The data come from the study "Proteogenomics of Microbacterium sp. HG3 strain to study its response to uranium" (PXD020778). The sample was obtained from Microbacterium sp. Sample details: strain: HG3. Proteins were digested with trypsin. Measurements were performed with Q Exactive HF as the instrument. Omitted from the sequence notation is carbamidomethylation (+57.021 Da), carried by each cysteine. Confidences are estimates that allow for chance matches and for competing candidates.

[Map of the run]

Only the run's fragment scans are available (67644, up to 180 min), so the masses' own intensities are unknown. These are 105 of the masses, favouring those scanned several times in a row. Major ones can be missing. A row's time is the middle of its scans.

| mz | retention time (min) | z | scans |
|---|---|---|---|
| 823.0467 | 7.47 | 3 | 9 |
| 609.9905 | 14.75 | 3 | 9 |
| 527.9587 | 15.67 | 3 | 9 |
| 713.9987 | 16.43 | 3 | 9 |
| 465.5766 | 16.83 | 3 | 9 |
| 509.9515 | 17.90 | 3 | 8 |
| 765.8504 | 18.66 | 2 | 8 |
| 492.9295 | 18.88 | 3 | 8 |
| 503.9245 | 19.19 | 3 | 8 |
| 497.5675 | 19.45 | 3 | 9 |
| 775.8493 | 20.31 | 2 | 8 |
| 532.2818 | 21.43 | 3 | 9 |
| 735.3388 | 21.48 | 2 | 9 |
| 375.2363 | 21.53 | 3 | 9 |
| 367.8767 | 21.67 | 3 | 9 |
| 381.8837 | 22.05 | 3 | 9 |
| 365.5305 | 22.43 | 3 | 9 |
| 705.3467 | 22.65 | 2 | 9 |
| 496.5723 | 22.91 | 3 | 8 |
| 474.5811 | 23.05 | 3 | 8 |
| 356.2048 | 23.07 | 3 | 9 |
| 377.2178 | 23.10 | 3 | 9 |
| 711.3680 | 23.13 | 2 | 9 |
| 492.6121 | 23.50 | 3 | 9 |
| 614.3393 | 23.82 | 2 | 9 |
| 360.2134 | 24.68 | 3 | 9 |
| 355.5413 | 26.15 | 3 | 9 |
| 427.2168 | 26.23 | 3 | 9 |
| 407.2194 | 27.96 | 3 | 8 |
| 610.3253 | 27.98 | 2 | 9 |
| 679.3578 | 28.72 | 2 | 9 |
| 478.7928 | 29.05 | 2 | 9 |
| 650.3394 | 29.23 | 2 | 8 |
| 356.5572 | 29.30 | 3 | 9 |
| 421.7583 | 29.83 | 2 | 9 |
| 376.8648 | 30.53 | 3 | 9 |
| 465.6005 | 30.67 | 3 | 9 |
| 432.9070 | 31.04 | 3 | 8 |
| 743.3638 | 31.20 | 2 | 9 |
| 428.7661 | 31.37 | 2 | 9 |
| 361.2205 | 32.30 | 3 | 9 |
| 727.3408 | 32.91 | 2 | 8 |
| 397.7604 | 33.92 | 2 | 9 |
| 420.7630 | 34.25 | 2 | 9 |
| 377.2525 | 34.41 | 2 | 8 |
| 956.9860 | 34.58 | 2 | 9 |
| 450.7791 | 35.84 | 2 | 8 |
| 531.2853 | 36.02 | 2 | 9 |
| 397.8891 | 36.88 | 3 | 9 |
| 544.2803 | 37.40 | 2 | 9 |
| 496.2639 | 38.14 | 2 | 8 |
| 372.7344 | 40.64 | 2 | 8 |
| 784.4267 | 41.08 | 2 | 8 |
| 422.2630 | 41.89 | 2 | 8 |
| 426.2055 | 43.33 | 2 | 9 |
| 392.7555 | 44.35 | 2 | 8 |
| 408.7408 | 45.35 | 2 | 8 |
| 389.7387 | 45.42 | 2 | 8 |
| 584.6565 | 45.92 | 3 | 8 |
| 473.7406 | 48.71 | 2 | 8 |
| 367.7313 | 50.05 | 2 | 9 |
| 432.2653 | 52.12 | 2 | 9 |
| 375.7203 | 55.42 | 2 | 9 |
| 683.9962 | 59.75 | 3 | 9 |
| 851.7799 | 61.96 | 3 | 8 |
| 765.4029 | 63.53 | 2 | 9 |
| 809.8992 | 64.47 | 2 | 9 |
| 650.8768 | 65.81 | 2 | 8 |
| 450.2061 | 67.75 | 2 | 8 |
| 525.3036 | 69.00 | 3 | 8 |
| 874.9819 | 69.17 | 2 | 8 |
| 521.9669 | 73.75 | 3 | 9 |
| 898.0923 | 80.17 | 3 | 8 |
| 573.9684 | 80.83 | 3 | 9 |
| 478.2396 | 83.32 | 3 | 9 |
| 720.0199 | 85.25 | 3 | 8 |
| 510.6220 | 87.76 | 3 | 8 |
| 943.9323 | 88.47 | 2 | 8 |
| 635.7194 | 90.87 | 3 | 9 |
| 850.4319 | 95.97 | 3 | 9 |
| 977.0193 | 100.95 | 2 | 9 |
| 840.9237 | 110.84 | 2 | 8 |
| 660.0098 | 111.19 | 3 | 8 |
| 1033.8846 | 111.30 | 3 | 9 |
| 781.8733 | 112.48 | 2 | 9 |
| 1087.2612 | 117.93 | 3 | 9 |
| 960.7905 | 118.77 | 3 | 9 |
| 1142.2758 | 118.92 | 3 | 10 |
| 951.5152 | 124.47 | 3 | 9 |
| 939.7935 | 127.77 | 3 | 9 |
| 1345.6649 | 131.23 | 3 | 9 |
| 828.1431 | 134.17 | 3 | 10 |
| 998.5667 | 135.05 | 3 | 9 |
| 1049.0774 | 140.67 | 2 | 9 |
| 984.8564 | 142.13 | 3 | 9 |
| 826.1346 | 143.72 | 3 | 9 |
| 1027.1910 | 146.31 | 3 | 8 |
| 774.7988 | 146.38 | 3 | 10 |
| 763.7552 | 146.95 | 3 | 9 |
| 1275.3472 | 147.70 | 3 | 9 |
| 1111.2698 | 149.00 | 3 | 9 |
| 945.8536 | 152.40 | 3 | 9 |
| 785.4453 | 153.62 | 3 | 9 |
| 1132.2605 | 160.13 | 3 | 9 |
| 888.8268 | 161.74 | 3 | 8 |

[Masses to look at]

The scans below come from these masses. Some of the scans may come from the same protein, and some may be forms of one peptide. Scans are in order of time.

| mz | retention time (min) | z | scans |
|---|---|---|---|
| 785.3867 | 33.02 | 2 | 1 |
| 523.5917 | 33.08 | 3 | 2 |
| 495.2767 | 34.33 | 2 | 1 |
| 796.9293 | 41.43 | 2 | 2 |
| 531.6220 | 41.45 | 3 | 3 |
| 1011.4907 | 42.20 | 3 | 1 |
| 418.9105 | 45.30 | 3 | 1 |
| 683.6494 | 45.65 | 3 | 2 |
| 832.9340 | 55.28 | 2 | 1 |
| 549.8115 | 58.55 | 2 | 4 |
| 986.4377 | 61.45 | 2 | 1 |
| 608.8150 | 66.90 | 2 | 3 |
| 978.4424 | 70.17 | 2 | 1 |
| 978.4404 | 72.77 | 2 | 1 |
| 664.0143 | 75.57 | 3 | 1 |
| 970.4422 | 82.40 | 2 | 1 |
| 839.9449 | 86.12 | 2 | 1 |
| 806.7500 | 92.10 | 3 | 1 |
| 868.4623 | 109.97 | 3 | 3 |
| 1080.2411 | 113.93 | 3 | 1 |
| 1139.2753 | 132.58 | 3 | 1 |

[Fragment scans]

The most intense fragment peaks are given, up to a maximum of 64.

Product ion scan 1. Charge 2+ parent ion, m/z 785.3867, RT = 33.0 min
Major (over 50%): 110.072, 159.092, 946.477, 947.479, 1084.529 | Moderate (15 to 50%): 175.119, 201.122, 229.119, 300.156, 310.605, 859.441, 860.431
Assignment: EVAWHSVYEVGHR via the M+1 peak [fairly high, 90%]
From: 3-hydroxybenzoate 4-monooxygenase (F6W70_14600, A0AAD3ZYF2, Microbacterium maritypicum)
Fragment matches: imm H 110.072 | imm W 159.092 | y(1) 175.119 | a(2) 201.122 | b(2) 229.119 | b(3) 300.156 | y(7) 859.441 | y(8) 946.477 | y(8) isotope 947.479

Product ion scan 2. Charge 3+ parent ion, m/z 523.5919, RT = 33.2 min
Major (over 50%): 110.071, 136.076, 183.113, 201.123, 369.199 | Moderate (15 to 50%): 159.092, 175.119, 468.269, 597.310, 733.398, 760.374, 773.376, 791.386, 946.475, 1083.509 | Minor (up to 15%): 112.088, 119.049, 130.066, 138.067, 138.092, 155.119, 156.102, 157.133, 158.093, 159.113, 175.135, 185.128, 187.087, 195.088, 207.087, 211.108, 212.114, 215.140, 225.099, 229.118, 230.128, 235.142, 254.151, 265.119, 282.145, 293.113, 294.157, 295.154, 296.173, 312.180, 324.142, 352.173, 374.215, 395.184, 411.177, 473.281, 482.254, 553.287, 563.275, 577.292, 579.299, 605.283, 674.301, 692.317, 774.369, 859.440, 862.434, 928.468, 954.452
Assignment: EVAWHSVYEVGHR [high, 99%]
From: 3-hydroxybenzoate 4-monooxygenase (F6W70_14600, A0AAD3ZYF2, Microbacterium maritypicum)
Fragment matches: imm H 110.071 | imm R-NH3 112.088 | imm Y 136.076 | y(1)-NH3 158.093 | imm W 159.092 | y(1) 175.119 | int. GH 195.088 | a(2) 201.123 | int. HS-H2O 207.087 | b(2)-H2O 211.108 | int. HS 225.099 | b(2) 229.118 | int. YE-CO 265.119 | b(3)-H2O 282.145 | int. YE 293.113 | int. VGH 294.157 | y(2)-NH3 295.154 | y(2) 312.180 | y(3)-NH3 352.173 | y(3) 369.199 | int. AWH 395.184 | int. WHS 411.177 | y(4) 468.269 | y(5)-H2O 579.299 | y(5) 597.310 | b(5)-H2O 605.283 | b(6)-H2O 692.317 | y(6) 760.374 | b(7)-H2O 791.386 | y(7) 859.440 | y(8)-H2O 928.468 | y(8) 946.475 | b(8)-H2O 954.452

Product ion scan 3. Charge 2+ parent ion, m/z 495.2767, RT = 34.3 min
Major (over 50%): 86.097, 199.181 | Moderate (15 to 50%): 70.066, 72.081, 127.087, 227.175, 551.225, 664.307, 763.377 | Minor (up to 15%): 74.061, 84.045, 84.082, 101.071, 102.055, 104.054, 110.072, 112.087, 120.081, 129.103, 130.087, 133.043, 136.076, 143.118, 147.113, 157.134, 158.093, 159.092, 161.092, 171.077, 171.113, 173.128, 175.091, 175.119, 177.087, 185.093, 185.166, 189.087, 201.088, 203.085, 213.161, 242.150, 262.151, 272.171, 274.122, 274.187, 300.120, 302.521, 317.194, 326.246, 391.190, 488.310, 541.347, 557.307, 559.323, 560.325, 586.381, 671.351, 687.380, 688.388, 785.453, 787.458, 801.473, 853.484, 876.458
Assignment: IIVICESR [high, 99%]
From: Glycosyltransferase (F6W70_14285, A0AAD3ZY34, Microbacterium maritypicum)
Fragment matches: imm V 72.081 | imm E-H2O 84.045 | imm L/I 86.097 | imm E 102.055 | imm R-NH3 112.087 | imm C(cam) 133.043 | y(1)-NH3 158.093 | y(1) 175.119 | int. IV-CO 185.166 | a(2) 199.181 | int. IV 213.161 | b(2) 227.175 | y(2) 262.151 | int. IC 274.122 | b(3) 326.246 | y(3) 391.190 | y(4) 551.225 | y(5) 664.307 | y(6) 763.377 | y(7) 876.458

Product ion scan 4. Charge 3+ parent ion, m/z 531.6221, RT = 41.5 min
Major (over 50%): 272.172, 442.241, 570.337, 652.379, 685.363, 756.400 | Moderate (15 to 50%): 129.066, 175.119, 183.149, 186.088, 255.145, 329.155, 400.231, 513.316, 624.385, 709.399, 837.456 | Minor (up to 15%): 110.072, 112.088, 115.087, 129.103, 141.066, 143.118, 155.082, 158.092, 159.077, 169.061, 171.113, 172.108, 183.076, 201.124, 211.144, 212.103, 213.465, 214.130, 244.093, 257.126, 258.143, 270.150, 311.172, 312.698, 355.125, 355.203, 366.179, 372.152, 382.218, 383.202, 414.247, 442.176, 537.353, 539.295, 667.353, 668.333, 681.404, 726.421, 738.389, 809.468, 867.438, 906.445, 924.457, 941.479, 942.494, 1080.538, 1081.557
Assignment: DGRLPLGQADGIQPR [high, 99%]
From: 3-hydroxybenzoate 4-monooxygenase (F6W70_14600, A0AAD3ZYF2, Microbacterium maritypicum)
Fragment matches: imm R-NH3 112.088 | int. LG-CO 143.118 | y(1)-NH3 158.092 | int. LG 171.113 | y(1) 175.119 | int. LP-CO 183.149 | int. GQ 186.088 | int. LP 211.144 | int. GR 214.130 | int. ADG 244.093 | y(2)-NH3 255.145 | int. GQA 257.126 | b(5)^2+ 270.150 | y(2) 272.172 | b(3) 329.155 | b(7)^2+ 355.203 | int. GQAD 372.152 | y(3)-H2O 382.218 | y(3)-NH3 383.202 | y(3) 400.231 | a(4) 414.247 | b(4) 442.241 | y(4) 513.316 | b(5) 539.295 | y(5) 570.337 | a(6) 624.385 | b(6) 652.379 | y(6)-H2O 667.353 | y(6)-NH3 668.333 | a(7) 681.404 | y(6) 685.363 | b(7) 709.399 | y(7)-H2O 738.389 | y(7) 756.400 | a(8) 809.468 | b(8) 837.456 | y(8)-NH3 867.438 | y(9)-NH3 924.457 | y(9) 941.479 | b(11) 1080.538

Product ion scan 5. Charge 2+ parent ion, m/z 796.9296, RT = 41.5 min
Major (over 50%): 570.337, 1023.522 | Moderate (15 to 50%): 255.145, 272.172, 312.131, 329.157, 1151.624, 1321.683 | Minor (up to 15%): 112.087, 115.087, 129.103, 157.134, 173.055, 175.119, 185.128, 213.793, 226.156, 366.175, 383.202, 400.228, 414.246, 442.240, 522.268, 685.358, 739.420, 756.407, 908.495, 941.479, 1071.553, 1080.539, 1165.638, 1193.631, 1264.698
The same neutral mass as scan 4, in a different charge state and at about the same time. Recurring here: scan 4's b(11), y(1), y(2), y(3), y(5), y(6), y(7) and y(9).
Assignment: DGRLPLGQADGIQPR [high, 99%]
From: 3-hydroxybenzoate 4-monooxygenase (F6W70_14600, A0AAD3ZYF2, Microbacterium maritypicum)
Fragment matches: imm R-NH3 112.087 | b(2) 173.055 | y(1) 175.119 | y(2)-NH3 255.145 | y(2) 272.172 | b(3)-NH3 312.131 | b(3) 329.157 | y(3)-NH3 383.202 | y(3) 400.228 | a(4) 414.246 | b(4) 442.240 | b(5)-NH3 522.268 | y(5) 570.337 | y(6) 685.358 | y(14)^2+ 739.420 | y(7) 756.407 | b(9) 908.495 | y(9) 941.479 | b(10) 1023.522 | b(11) 1080.539 | y(11) 1151.624 | a(12) 1165.638 | b(12) 1193.631 | y(12) 1264.698 | b(13) 1321.683

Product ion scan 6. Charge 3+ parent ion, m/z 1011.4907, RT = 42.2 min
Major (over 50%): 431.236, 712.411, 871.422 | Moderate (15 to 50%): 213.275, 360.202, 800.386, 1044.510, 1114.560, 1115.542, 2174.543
Assignment: VQDRTAEAPAGTTTGFANQADTDPAIAANR via the M+2 peak [low, 55%]
Fragment matches: y(3) 360.202 | y(4) 431.236 | y(7) 712.411 | b(7) 800.386 | b(8) 871.422 | y(11) 1114.560

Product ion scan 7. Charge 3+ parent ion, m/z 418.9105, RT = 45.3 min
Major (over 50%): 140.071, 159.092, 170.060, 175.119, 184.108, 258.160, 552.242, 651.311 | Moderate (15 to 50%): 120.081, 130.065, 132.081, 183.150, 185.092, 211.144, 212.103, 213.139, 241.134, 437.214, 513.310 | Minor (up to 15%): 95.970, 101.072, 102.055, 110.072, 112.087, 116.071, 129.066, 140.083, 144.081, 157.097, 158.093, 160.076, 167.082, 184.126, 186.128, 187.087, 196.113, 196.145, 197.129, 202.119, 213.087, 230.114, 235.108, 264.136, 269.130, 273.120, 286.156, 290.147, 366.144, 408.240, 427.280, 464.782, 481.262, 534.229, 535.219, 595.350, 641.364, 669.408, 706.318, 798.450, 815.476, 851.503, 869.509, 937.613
Assignment: QTPIEEIIRR [fairly high, 90%]
From: 3-hydroxybenzoate 4-monooxygenase (F6W70_14600, A0AAD3ZYF2, Microbacterium maritypicum)
Fragment matches: a(1) 101.072 | imm E 102.055 | imm R-NH3 112.087 | y(1)-NH3 158.093 | y(1) 175.119 | a(2) 202.119 | b(2)-H2O 212.103 | b(2)-NH3 213.087 | b(2) 230.114 | y(6)^2+ 408.240 | y(3)-NH3 427.280 | y(7)^2+ 464.782 | y(8)^2+ 513.310 | y(5)-NH3 669.408 | y(6)-NH3 798.450 | y(6) 815.476

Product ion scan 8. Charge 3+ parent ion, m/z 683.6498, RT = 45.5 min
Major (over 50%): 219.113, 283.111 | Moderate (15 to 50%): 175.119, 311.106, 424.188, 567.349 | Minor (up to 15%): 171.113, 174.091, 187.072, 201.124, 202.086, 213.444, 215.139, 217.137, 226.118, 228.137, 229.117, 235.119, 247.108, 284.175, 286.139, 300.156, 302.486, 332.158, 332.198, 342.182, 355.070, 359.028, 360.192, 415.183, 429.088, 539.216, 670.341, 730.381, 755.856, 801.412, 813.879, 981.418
Assignment: M(+15.99)YIDLGEVAEDDDHRVR [fairly high, 90%]
From: a variant or close relative of 3-hydroxybenzoate 4-monooxygenase (F6W70_14600, A0AAD3ZYF2, Microbacterium maritypicum)
Fragment matches: int. LG 171.113 | y(1) 175.119 | int. GE 187.072 | int. ID-CO 201.124 | int. ID 229.117 | b(2)-CH4SO 247.108 | a(2) 283.111 | y(4)^2+ 284.175 | int. DLG 286.139 | int. LGE 300.156 | b(2) 311.106 | b(3)-CH4SO 360.192 | int. DLGE 415.183 | b(3) 424.188 | b(4) 539.216 | y(4) 567.349 | y(13)^2+ 755.856

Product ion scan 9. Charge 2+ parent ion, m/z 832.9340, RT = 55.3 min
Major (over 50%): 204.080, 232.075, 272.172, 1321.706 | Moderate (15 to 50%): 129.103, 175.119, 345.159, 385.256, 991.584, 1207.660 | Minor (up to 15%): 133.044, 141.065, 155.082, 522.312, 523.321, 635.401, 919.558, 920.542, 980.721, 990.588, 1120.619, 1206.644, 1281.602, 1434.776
Assignment: CAINSEAGNILHIPR [high, 99%]
From: 3-hydroxybenzoate 4-monooxygenase (F6W70_14600, A0AAD3ZYF2, Microbacterium maritypicum)
Fragment matches: a(1) 133.044 | y(1) 175.119 | a(2) 204.080 | b(2) 232.075 | y(2) 272.172 | b(3) 345.159 | y(3) 385.256 | y(4) 522.312 | y(5) 635.401 | y(8) 919.558 | y(9) 990.588

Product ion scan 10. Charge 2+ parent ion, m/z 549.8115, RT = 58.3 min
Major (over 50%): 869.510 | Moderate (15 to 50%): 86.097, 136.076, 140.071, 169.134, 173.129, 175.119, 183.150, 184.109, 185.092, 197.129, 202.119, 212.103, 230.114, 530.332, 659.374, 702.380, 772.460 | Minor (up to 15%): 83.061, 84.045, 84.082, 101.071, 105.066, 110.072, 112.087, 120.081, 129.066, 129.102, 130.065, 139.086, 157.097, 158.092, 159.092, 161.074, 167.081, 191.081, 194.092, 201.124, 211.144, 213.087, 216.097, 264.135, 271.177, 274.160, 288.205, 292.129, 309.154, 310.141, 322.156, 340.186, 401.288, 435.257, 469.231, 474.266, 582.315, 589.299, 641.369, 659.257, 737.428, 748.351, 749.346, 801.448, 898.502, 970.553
Relative to scan 7, the neutral mass is about 156.10 Da lighter. The peaks in common include that scan's b(2) and y(1). Shifted by that mass, divided by the ion's charge: that scan's y(6) to 659.374 (y(5) here), y(8)^2+ to 435.257 (y(7)^2+ here).
Assignment: QTPIEEIIR [high, 99%]
From: 3-hydroxybenzoate 4-monooxygenase (F6W70_14600, A0AAD3ZYF2, Microbacterium maritypicum)
Fragment matches: imm E-H2O 84.045 | imm L/I 86.097 | a(1) 101.071 | imm R-NH3 112.087 | y(1)-NH3 158.092 | y(1) 175.119 | int. PI-CO 183.150 | a(2) 202.119 | int. PI 211.144 | b(2)-H2O 212.103 | b(2)-NH3 213.087 | b(2) 230.114 | y(2)-NH3 271.177 | y(2) 288.205 | b(3)-H2O 309.154 | b(3)-NH3 310.141 | int. PIE 340.186 | y(3) 401.288 | y(7)^2+ 435.257 | int. PIEE 469.231 | y(4) 530.332 | int. PIEEI 582.315 | y(5)-H2O 641.369 | y(5) 659.374 | y(6) 772.460 | y(7) 869.510 | y(8) 970.553

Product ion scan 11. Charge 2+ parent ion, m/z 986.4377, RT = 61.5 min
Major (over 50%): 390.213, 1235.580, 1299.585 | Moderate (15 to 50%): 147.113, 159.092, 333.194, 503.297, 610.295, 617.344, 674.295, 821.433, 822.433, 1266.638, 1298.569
Assignment: AGQGM(+15.99)NVSM(+15.99)QDGFNLGWK [fairly high, 90%]
From: 3-hydroxybenzoate 4-monooxygenase (F6W70_14600, A0AAD3ZYF2, Microbacterium maritypicum)
Fragment matches: y(1) 147.113 | imm W 159.092 | y(2) 333.194 | y(3) 390.213 | y(4) 503.297 | b(7)-CH4SO 610.295 | y(5) 617.344 | b(7) 674.295 | y(7) 821.433 | y(11) 1298.569

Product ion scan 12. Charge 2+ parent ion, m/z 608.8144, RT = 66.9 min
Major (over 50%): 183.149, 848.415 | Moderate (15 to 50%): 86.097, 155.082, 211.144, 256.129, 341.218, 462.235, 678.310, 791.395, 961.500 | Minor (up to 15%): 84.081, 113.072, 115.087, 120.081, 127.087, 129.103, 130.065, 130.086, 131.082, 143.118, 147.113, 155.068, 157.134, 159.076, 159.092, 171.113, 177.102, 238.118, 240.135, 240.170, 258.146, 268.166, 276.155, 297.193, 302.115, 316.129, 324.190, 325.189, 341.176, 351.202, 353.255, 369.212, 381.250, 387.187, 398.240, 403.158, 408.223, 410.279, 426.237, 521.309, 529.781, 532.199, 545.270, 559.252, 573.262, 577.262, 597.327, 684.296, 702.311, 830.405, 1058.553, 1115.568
Assignment: TGPLGLTDWEK [high, 99%]
From: 3-hydroxybenzoate 4-monooxygenase (F6W70_14600, A0AAD3ZYF2, Microbacterium maritypicum)
Fragment matches: imm K-NH3 84.081 | imm L/I 86.097 | int. GP-CO 127.087 | y(1)-H2O 129.103 | y(1)-NH3 130.086 | a(2) 131.082 | int. LG-CO 143.118 | y(1) 147.113 | int. GP 155.082 | b(2) 159.076 | imm W 159.092 | int. LG 171.113 | int. PL-CO 183.149 | int. PL 211.144 | b(3)-H2O 238.118 | b(3) 256.129 | y(2)-H2O 258.146 | int. GPL 268.166 | y(2) 276.155 | int. DW 302.115 | int. WE 316.129 | int. GPLG 325.189 | a(4) 341.218 | b(4)-H2O 351.202 | b(4) 369.212 | int. PLGL 381.250 | int. GLTD 387.187 | a(5) 398.240 | int. TDW 403.158 | b(5)-H2O 408.223 | b(5) 426.237 | y(3) 462.235 | b(6)-H2O 521.309 | y(9)^2+ 529.781 | y(4)-H2O 559.252 | y(4) 577.262 | int. PLGLTD 597.327 | y(5) 678.310 | y(6) 791.395 | y(7)-H2O 830.405 | y(7) 848.415 | y(8) 961.500 | y(9) 1058.553 | y(10) 1115.568

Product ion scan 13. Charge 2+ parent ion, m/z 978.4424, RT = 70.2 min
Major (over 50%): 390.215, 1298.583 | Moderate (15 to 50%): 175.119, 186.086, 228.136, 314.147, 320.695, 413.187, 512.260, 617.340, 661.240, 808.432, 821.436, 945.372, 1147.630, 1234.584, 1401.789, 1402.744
Compared with scan 11, this peptide measures about 15.99 Da lighter. Shared peaks include scan 11's y(3), y(5), y(7) and y(11).
Assignment: AGQGMNVSM(+15.99)QDGFNLGWK [fairly high, 90%]
From: 3-hydroxybenzoate 4-monooxygenase (F6W70_14600, A0AAD3ZYF2, Microbacterium maritypicum)
Fragment matches: int. GQ 186.086 | int. NL 228.136 | b(4) 314.147 | y(3) 390.215 | y(5) 617.340 | y(7) 821.436 | y(11)-CH4SO 1234.584 | y(11) 1298.583

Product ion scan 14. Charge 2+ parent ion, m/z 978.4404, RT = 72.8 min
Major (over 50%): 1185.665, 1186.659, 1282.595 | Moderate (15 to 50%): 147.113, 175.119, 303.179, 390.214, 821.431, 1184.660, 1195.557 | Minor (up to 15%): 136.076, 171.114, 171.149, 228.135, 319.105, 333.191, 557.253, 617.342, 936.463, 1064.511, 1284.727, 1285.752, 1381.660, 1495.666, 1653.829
The same precursor as scan 13, but 3 min later. A modification may sit on another residue here, which would move the fragments between the two sites. Shared peaks include scan 13's y(3), y(5) and y(7).
Assignment: AGQGM(+15.99)NVSMQDGFNLGWK [high, 99%]
From: 3-hydroxybenzoate 4-monooxygenase (F6W70_14600, A0AAD3ZYF2, Microbacterium maritypicum)
Fragment matches: y(1) 147.113 | int. LG 171.114 | int. NL 228.135 | int. GM(+15.99)N 319.105 | y(2) 333.191 | y(3) 390.214 | y(5) 617.342 | y(7) 821.431 | y(8) 936.463 | y(9) 1064.511 | y(10) 1195.557 | y(11) 1282.595 | y(12) 1381.660

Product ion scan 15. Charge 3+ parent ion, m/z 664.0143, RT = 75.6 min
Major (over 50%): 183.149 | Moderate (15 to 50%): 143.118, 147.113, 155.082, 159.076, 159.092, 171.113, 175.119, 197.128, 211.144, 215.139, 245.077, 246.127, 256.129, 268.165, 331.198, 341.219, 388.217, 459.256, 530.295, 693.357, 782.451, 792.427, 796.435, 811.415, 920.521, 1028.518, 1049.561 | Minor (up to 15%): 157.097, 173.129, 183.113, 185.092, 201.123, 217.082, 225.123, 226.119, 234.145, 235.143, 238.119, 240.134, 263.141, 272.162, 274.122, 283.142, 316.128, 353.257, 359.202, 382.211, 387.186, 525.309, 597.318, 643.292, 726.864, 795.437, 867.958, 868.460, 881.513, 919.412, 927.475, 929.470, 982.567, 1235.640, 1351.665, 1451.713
Relative to scan 12, the neutral mass is about 773.41 Da heavier. The peaks in common include that scan's b(2), b(3) and y(1). Shifted by that mass: scan 12's y(2) to 1049.561 (y(10) here), y(3) to 1235.640 (y(11) here), y(5) to 1451.713 (y(13) here).
Assignment: TGPLGLTDWEKVYAAGPSK [high, 99%]
From: 3-hydroxybenzoate 4-monooxygenase (F6W70_14600, A0AAD3ZYF2, Microbacterium maritypicum)
Fragment matches: y(1) 147.113 | y(3)-H2O^2+ 157.097 | b(2) 159.076 | imm W 159.092 | int. AGP 226.119 | y(2) 234.145 | b(3)-H2O 238.119 | b(3) 256.129 | int. GPL 268.165 | int. GLT 272.162 | y(3) 331.198 | int. GLTD 387.186 | y(4) 388.217 | y(5) 459.256 | y(6) 530.295 | y(7) 693.357 | y(8) 792.427 | y(15)^2+ 811.415 | y(16)^2+ 867.958 | y(9) 920.521 | y(10) 1049.561 | y(11) 1235.640 | y(13) 1451.713

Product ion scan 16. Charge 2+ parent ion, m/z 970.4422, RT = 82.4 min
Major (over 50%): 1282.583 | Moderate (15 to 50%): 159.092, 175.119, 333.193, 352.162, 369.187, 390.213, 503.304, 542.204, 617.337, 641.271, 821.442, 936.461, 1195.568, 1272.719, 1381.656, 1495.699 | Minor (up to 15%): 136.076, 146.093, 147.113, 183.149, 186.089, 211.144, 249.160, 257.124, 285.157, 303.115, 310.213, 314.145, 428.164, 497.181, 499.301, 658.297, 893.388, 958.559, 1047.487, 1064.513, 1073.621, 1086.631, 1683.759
Compared with scan 14, this peptide measures about 16.00 Da lighter. Shared peaks include scan 14's y(3), y(5), y(7), y(8), y(9), y(10), y(11) and y(12).
Assignment: AGQGMNVSMQDGFNLGWK [high, 99%]
From: 3-hydroxybenzoate 4-monooxygenase (F6W70_14600, A0AAD3ZYF2, Microbacterium maritypicum)
Fragment matches: y(1) 147.113 | imm W 159.092 | b(3) 257.124 | int. NLG 285.157 | int. GMN 303.115 | b(4) 314.145 | y(2) 333.193 | y(3) 390.213 | b(5)-NH3 428.164 | y(4) 503.304 | b(6)-NH3 542.204 | y(5) 617.337 | b(7)-NH3 641.271 | b(7) 658.297 | y(7) 821.442 | y(8) 936.461 | y(9)-NH3 1047.487 | y(9) 1064.513 | y(10) 1195.568 | y(11) 1282.583 | y(12) 1381.656 | y(13) 1495.699 | y(15) 1683.759

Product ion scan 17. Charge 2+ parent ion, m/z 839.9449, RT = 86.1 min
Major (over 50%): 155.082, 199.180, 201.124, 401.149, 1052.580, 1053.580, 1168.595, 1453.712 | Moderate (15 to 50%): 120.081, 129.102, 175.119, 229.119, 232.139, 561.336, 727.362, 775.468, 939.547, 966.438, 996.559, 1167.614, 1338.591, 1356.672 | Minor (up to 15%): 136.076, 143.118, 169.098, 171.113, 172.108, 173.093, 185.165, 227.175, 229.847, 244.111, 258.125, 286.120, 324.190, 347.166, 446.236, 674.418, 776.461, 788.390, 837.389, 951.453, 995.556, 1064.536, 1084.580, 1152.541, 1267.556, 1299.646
Assignment: LIPGMDGGYTIATLTR [high, 99%]
From: Glycosyltransferase (F6W70_14285, A0AAD3ZY34, Microbacterium maritypicum)
Fragment matches: imm Y 136.076 | y(1) 175.119 | a(2) 199.180 | b(2) 227.175 | int. PGM 286.120 | int. PGMD 401.149 | y(5) 561.336 | y(6) 674.418 | y(7) 775.468 | y(9) 995.556 | y(10) 1052.580 | y(11) 1167.614

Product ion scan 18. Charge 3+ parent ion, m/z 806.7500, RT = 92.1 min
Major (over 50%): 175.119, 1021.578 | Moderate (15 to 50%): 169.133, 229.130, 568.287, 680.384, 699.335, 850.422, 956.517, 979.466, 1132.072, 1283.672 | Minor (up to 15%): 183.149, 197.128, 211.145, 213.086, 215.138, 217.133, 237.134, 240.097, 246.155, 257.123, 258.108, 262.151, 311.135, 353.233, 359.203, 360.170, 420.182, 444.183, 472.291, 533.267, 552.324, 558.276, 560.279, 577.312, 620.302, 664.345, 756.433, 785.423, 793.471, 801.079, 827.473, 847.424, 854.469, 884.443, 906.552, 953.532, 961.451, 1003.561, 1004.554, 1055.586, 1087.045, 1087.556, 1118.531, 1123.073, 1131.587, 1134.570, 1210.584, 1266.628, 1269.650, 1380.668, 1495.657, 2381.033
Assignment: RPVAQQLIDFDREWSSLMAR [high, 99%]
From: 3-hydroxybenzoate 4-monooxygenase (F6W70_14600, A0AAD3ZYF2, Microbacterium maritypicum)
Fragment matches: int. PV-CO 169.133 | y(1) 175.119 | int. PV 197.128 | y(2)-NH3 229.130 | b(2)-NH3 237.134 | y(2) 246.155 | int. QQ 257.123 | b(3) 353.233 | y(3)-NH3 360.170 | b(5) 552.324 | y(9)^2+ 568.287 | y(5) 577.312 | y(6) 664.345 | b(6) 680.384 | y(11)^2+ 699.335 | b(7) 793.471 | precursor-NH3^3+ 801.079 | y(7) 850.422 | b(8) 906.552 | y(8)-H2O 961.451 | y(8) 979.466 | b(9)-H2O 1003.561 | b(9)-NH3 1004.554 | b(9) 1021.578 | b(18)^2+ 1087.045 | b(18)^2+ isotope 1087.556 | y(9)-NH3 1118.531 | b(11) 1283.672 | y(12)-NH3 1495.657

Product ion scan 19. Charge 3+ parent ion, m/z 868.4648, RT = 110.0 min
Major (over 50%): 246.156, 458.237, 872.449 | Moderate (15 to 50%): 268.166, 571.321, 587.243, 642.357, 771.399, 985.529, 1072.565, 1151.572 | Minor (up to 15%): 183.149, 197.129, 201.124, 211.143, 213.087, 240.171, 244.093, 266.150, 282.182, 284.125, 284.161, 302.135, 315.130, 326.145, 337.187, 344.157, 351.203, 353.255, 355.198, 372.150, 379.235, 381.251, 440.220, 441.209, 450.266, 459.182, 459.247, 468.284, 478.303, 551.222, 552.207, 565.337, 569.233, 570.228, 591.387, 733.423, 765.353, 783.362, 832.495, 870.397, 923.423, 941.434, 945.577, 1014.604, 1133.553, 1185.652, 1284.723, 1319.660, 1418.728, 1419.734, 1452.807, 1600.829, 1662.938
Assignment: GADAGSQPVSAPLPAVISITEALPDAR [high, 99%]
From: Electron transfer flavoprotein subunit beta (fixA, A0A4Y4BAF0, Microbacterium maritypicum)
Fragment matches: int. PL-CO 183.149 | int. PV 197.129 | int. IS 201.124 | int. PL 211.143 | int. PD 213.087 | b(3) 244.093 | y(2) 246.156 | int. PVS-H2O 266.150 | int. PAV 268.166 | int. APL 282.182 | int. PDA 284.125 | int. PVS 284.161 | int. TEA 302.135 | b(4) 315.130 | y(3)-NH3 344.157 | int. PVSA 355.198 | b(5) 372.150 | int. APLP 379.235 | int. LPAV 381.251 | y(4)-NH3 441.209 | y(4) 458.237 | b(6) 459.182 | int. PAVIS 468.284 | int. PLPAV 478.303 | int. PVSAPL 565.337 | b(7)-H2O 569.233 | y(5) 571.321 | b(7) 587.243 | int. PLPAVI 591.387 | y(6) 642.357 | b(9)-H2O 765.353 | y(7) 771.399 | b(9) 783.362 | b(10) 870.397 | y(8) 872.449 | b(11)-H2O 923.423 | b(11) 941.434 | y(9) 985.529 | y(10) 1072.565 | b(13)-H2O 1133.553 | b(13) 1151.572 | y(11) 1185.652 | y(12) 1284.723 | b(15) 1319.660 | b(16) 1418.728 | b(16) isotope 1419.734 | y(14) 1452.807 | b(18)-H2O 1600.829 | y(16) 1662.938

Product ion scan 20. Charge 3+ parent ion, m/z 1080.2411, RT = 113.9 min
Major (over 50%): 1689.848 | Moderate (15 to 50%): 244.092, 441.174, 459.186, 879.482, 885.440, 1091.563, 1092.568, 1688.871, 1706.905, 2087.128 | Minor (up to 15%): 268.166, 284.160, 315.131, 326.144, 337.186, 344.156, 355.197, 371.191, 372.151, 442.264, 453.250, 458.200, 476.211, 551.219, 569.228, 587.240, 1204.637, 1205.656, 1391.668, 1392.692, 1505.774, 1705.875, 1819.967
Assignment: GADAGSQPVSAPLPAVISITEALPDARFPNFK via the M+2 peak [fairly high, 90%]
From: Electron transfer flavoprotein subunit beta (fixA, A0A4Y4BAF0, Microbacterium maritypicum)
Fragment matches: b(3) 244.092 | int. PAV 268.166 | int. PVS 284.160 | b(4) 315.131 | a(5) 344.156 | int. PVSA 355.197 | b(5) 372.151 | b(6)-H2O 441.174 | b(6) 459.186 | b(7)-H2O 569.228 | b(7) 587.240 | y(7) 879.482 | y(9) 1091.563 | y(9) isotope 1092.568 | y(10) 1204.637 | y(13) 1505.774 | y(15)-NH3 1688.871 | y(15) 1705.875

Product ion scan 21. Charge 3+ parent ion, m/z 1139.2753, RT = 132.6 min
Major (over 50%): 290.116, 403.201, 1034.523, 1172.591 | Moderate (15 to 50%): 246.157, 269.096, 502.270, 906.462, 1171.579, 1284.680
Assignment: AAM(+15.99)IVTATAFEGQPLSIVEALLHGAPVVSYDAR via the M+2 peak [medium, 65%]; else ASMIVTATAFEGQPLSIVEALLHGAPVVSYDAR via the M+2 peak [very low, 25%]
Different peptides fit this precursor.
Fragment matches for the leading candidate: y(2) 246.157 | b(3) 290.116 | b(4) 403.201 | b(5) 502.270 | y(8) 906.462 | y(10) 1034.523 | y(11) 1171.579 | y(11) isotope 1172.591 | y(12) 1284.680

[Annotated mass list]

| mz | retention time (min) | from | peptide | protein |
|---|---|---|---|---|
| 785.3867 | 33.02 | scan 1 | EVAWHSVYEVGHR via the M+1 peak | 3-hydroxybenzoate 4-monooxygenase (A0AAD3ZYF2) |
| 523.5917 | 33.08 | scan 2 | EVAWHSVYEVGHR | 3-hydroxybenzoate 4-monooxygenase (A0AAD3ZYF2) |
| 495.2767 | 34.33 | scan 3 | IIVICESR | Glycosyltransferase (A0AAD3ZY34) |
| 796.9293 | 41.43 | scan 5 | DGRLPLGQADGIQPR | 3-hydroxybenzoate 4-monooxygenase (A0AAD3ZYF2) |
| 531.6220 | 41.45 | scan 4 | DGRLPLGQADGIQPR | 3-hydroxybenzoate 4-monooxygenase (A0AAD3ZYF2) |
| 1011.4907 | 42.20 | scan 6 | VQDRTAEAPAGTTTGFANQADTDPAIAANR via the M+2 peak (uncertain) | - |
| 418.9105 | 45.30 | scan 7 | QTPIEEIIRR | 3-hydroxybenzoate 4-monooxygenase (A0AAD3ZYF2) |
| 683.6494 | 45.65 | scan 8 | M(+15.99)YIDLGEVAEDDDHRVR | a variant or close relative of 3-hydroxybenzoate 4-monooxygenase (A0AAD3ZYF2) |
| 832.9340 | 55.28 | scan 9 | CAINSEAGNILHIPR | 3-hydroxybenzoate 4-monooxygenase (A0AAD3ZYF2) |
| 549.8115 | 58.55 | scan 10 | QTPIEEIIR | 3-hydroxybenzoate 4-monooxygenase (A0AAD3ZYF2) |
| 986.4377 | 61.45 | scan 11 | AGQGM(+15.99)NVSM(+15.99)QDGFNLGWK | 3-hydroxybenzoate 4-monooxygenase (A0AAD3ZYF2) |
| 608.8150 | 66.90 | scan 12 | TGPLGLTDWEK | 3-hydroxybenzoate 4-monooxygenase (A0AAD3ZYF2) |
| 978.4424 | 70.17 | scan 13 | AGQGMNVSM(+15.99)QDGFNLGWK | 3-hydroxybenzoate 4-monooxygenase (A0AAD3ZYF2) |
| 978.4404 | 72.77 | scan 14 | AGQGM(+15.99)NVSMQDGFNLGWK | 3-hydroxybenzoate 4-monooxygenase (A0AAD3ZYF2) |
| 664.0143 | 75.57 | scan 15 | TGPLGLTDWEKVYAAGPSK | 3-hydroxybenzoate 4-monooxygenase (A0AAD3ZYF2) |
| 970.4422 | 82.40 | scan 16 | AGQGMNVSMQDGFNLGWK | 3-hydroxybenzoate 4-monooxygenase (A0AAD3ZYF2) |
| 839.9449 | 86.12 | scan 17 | LIPGMDGGYTIATLTR | Glycosyltransferase (A0AAD3ZY34) |
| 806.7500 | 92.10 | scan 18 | RPVAQQLIDFDREWSSLMAR | 3-hydroxybenzoate 4-monooxygenase (A0AAD3ZYF2) |
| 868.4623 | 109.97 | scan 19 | GADAGSQPVSAPLPAVISITEALPDAR | fixA |
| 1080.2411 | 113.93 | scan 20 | GADAGSQPVSAPLPAVISITEALPDARFPNFK via the M+2 peak | fixA |
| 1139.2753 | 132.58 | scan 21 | AAM(+15.99)IVTATAFEGQPLSIVEALLHGAPVVSYDAR via the M+2 peak (uncertain) | - |

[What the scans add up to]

- Scans 1, 2, 4, 5, 7, 8, 9, 10, 11, 12, 13, 14, 15, 16 and 18: 10 peptides of 3-hydroxybenzoate 4-monooxygenase (F6W70_14600, A0AAD3ZYF2, Microbacterium maritypicum) or of its close relatives.
- Scans 3 and 17: 2 peptides of Glycosyltransferase (F6W70_14285, A0AAD3ZY34, Microbacterium maritypicum). These scans cover residues 27-42 and 189-196 of its 468 residues.
- Scans 19 and 20: 2 peptides of Electron transfer flavoprotein subunit beta (fixA, A0A4Y4BAF0, Microbacterium maritypicum). These scans cover residues 160-191 of its 258 residues.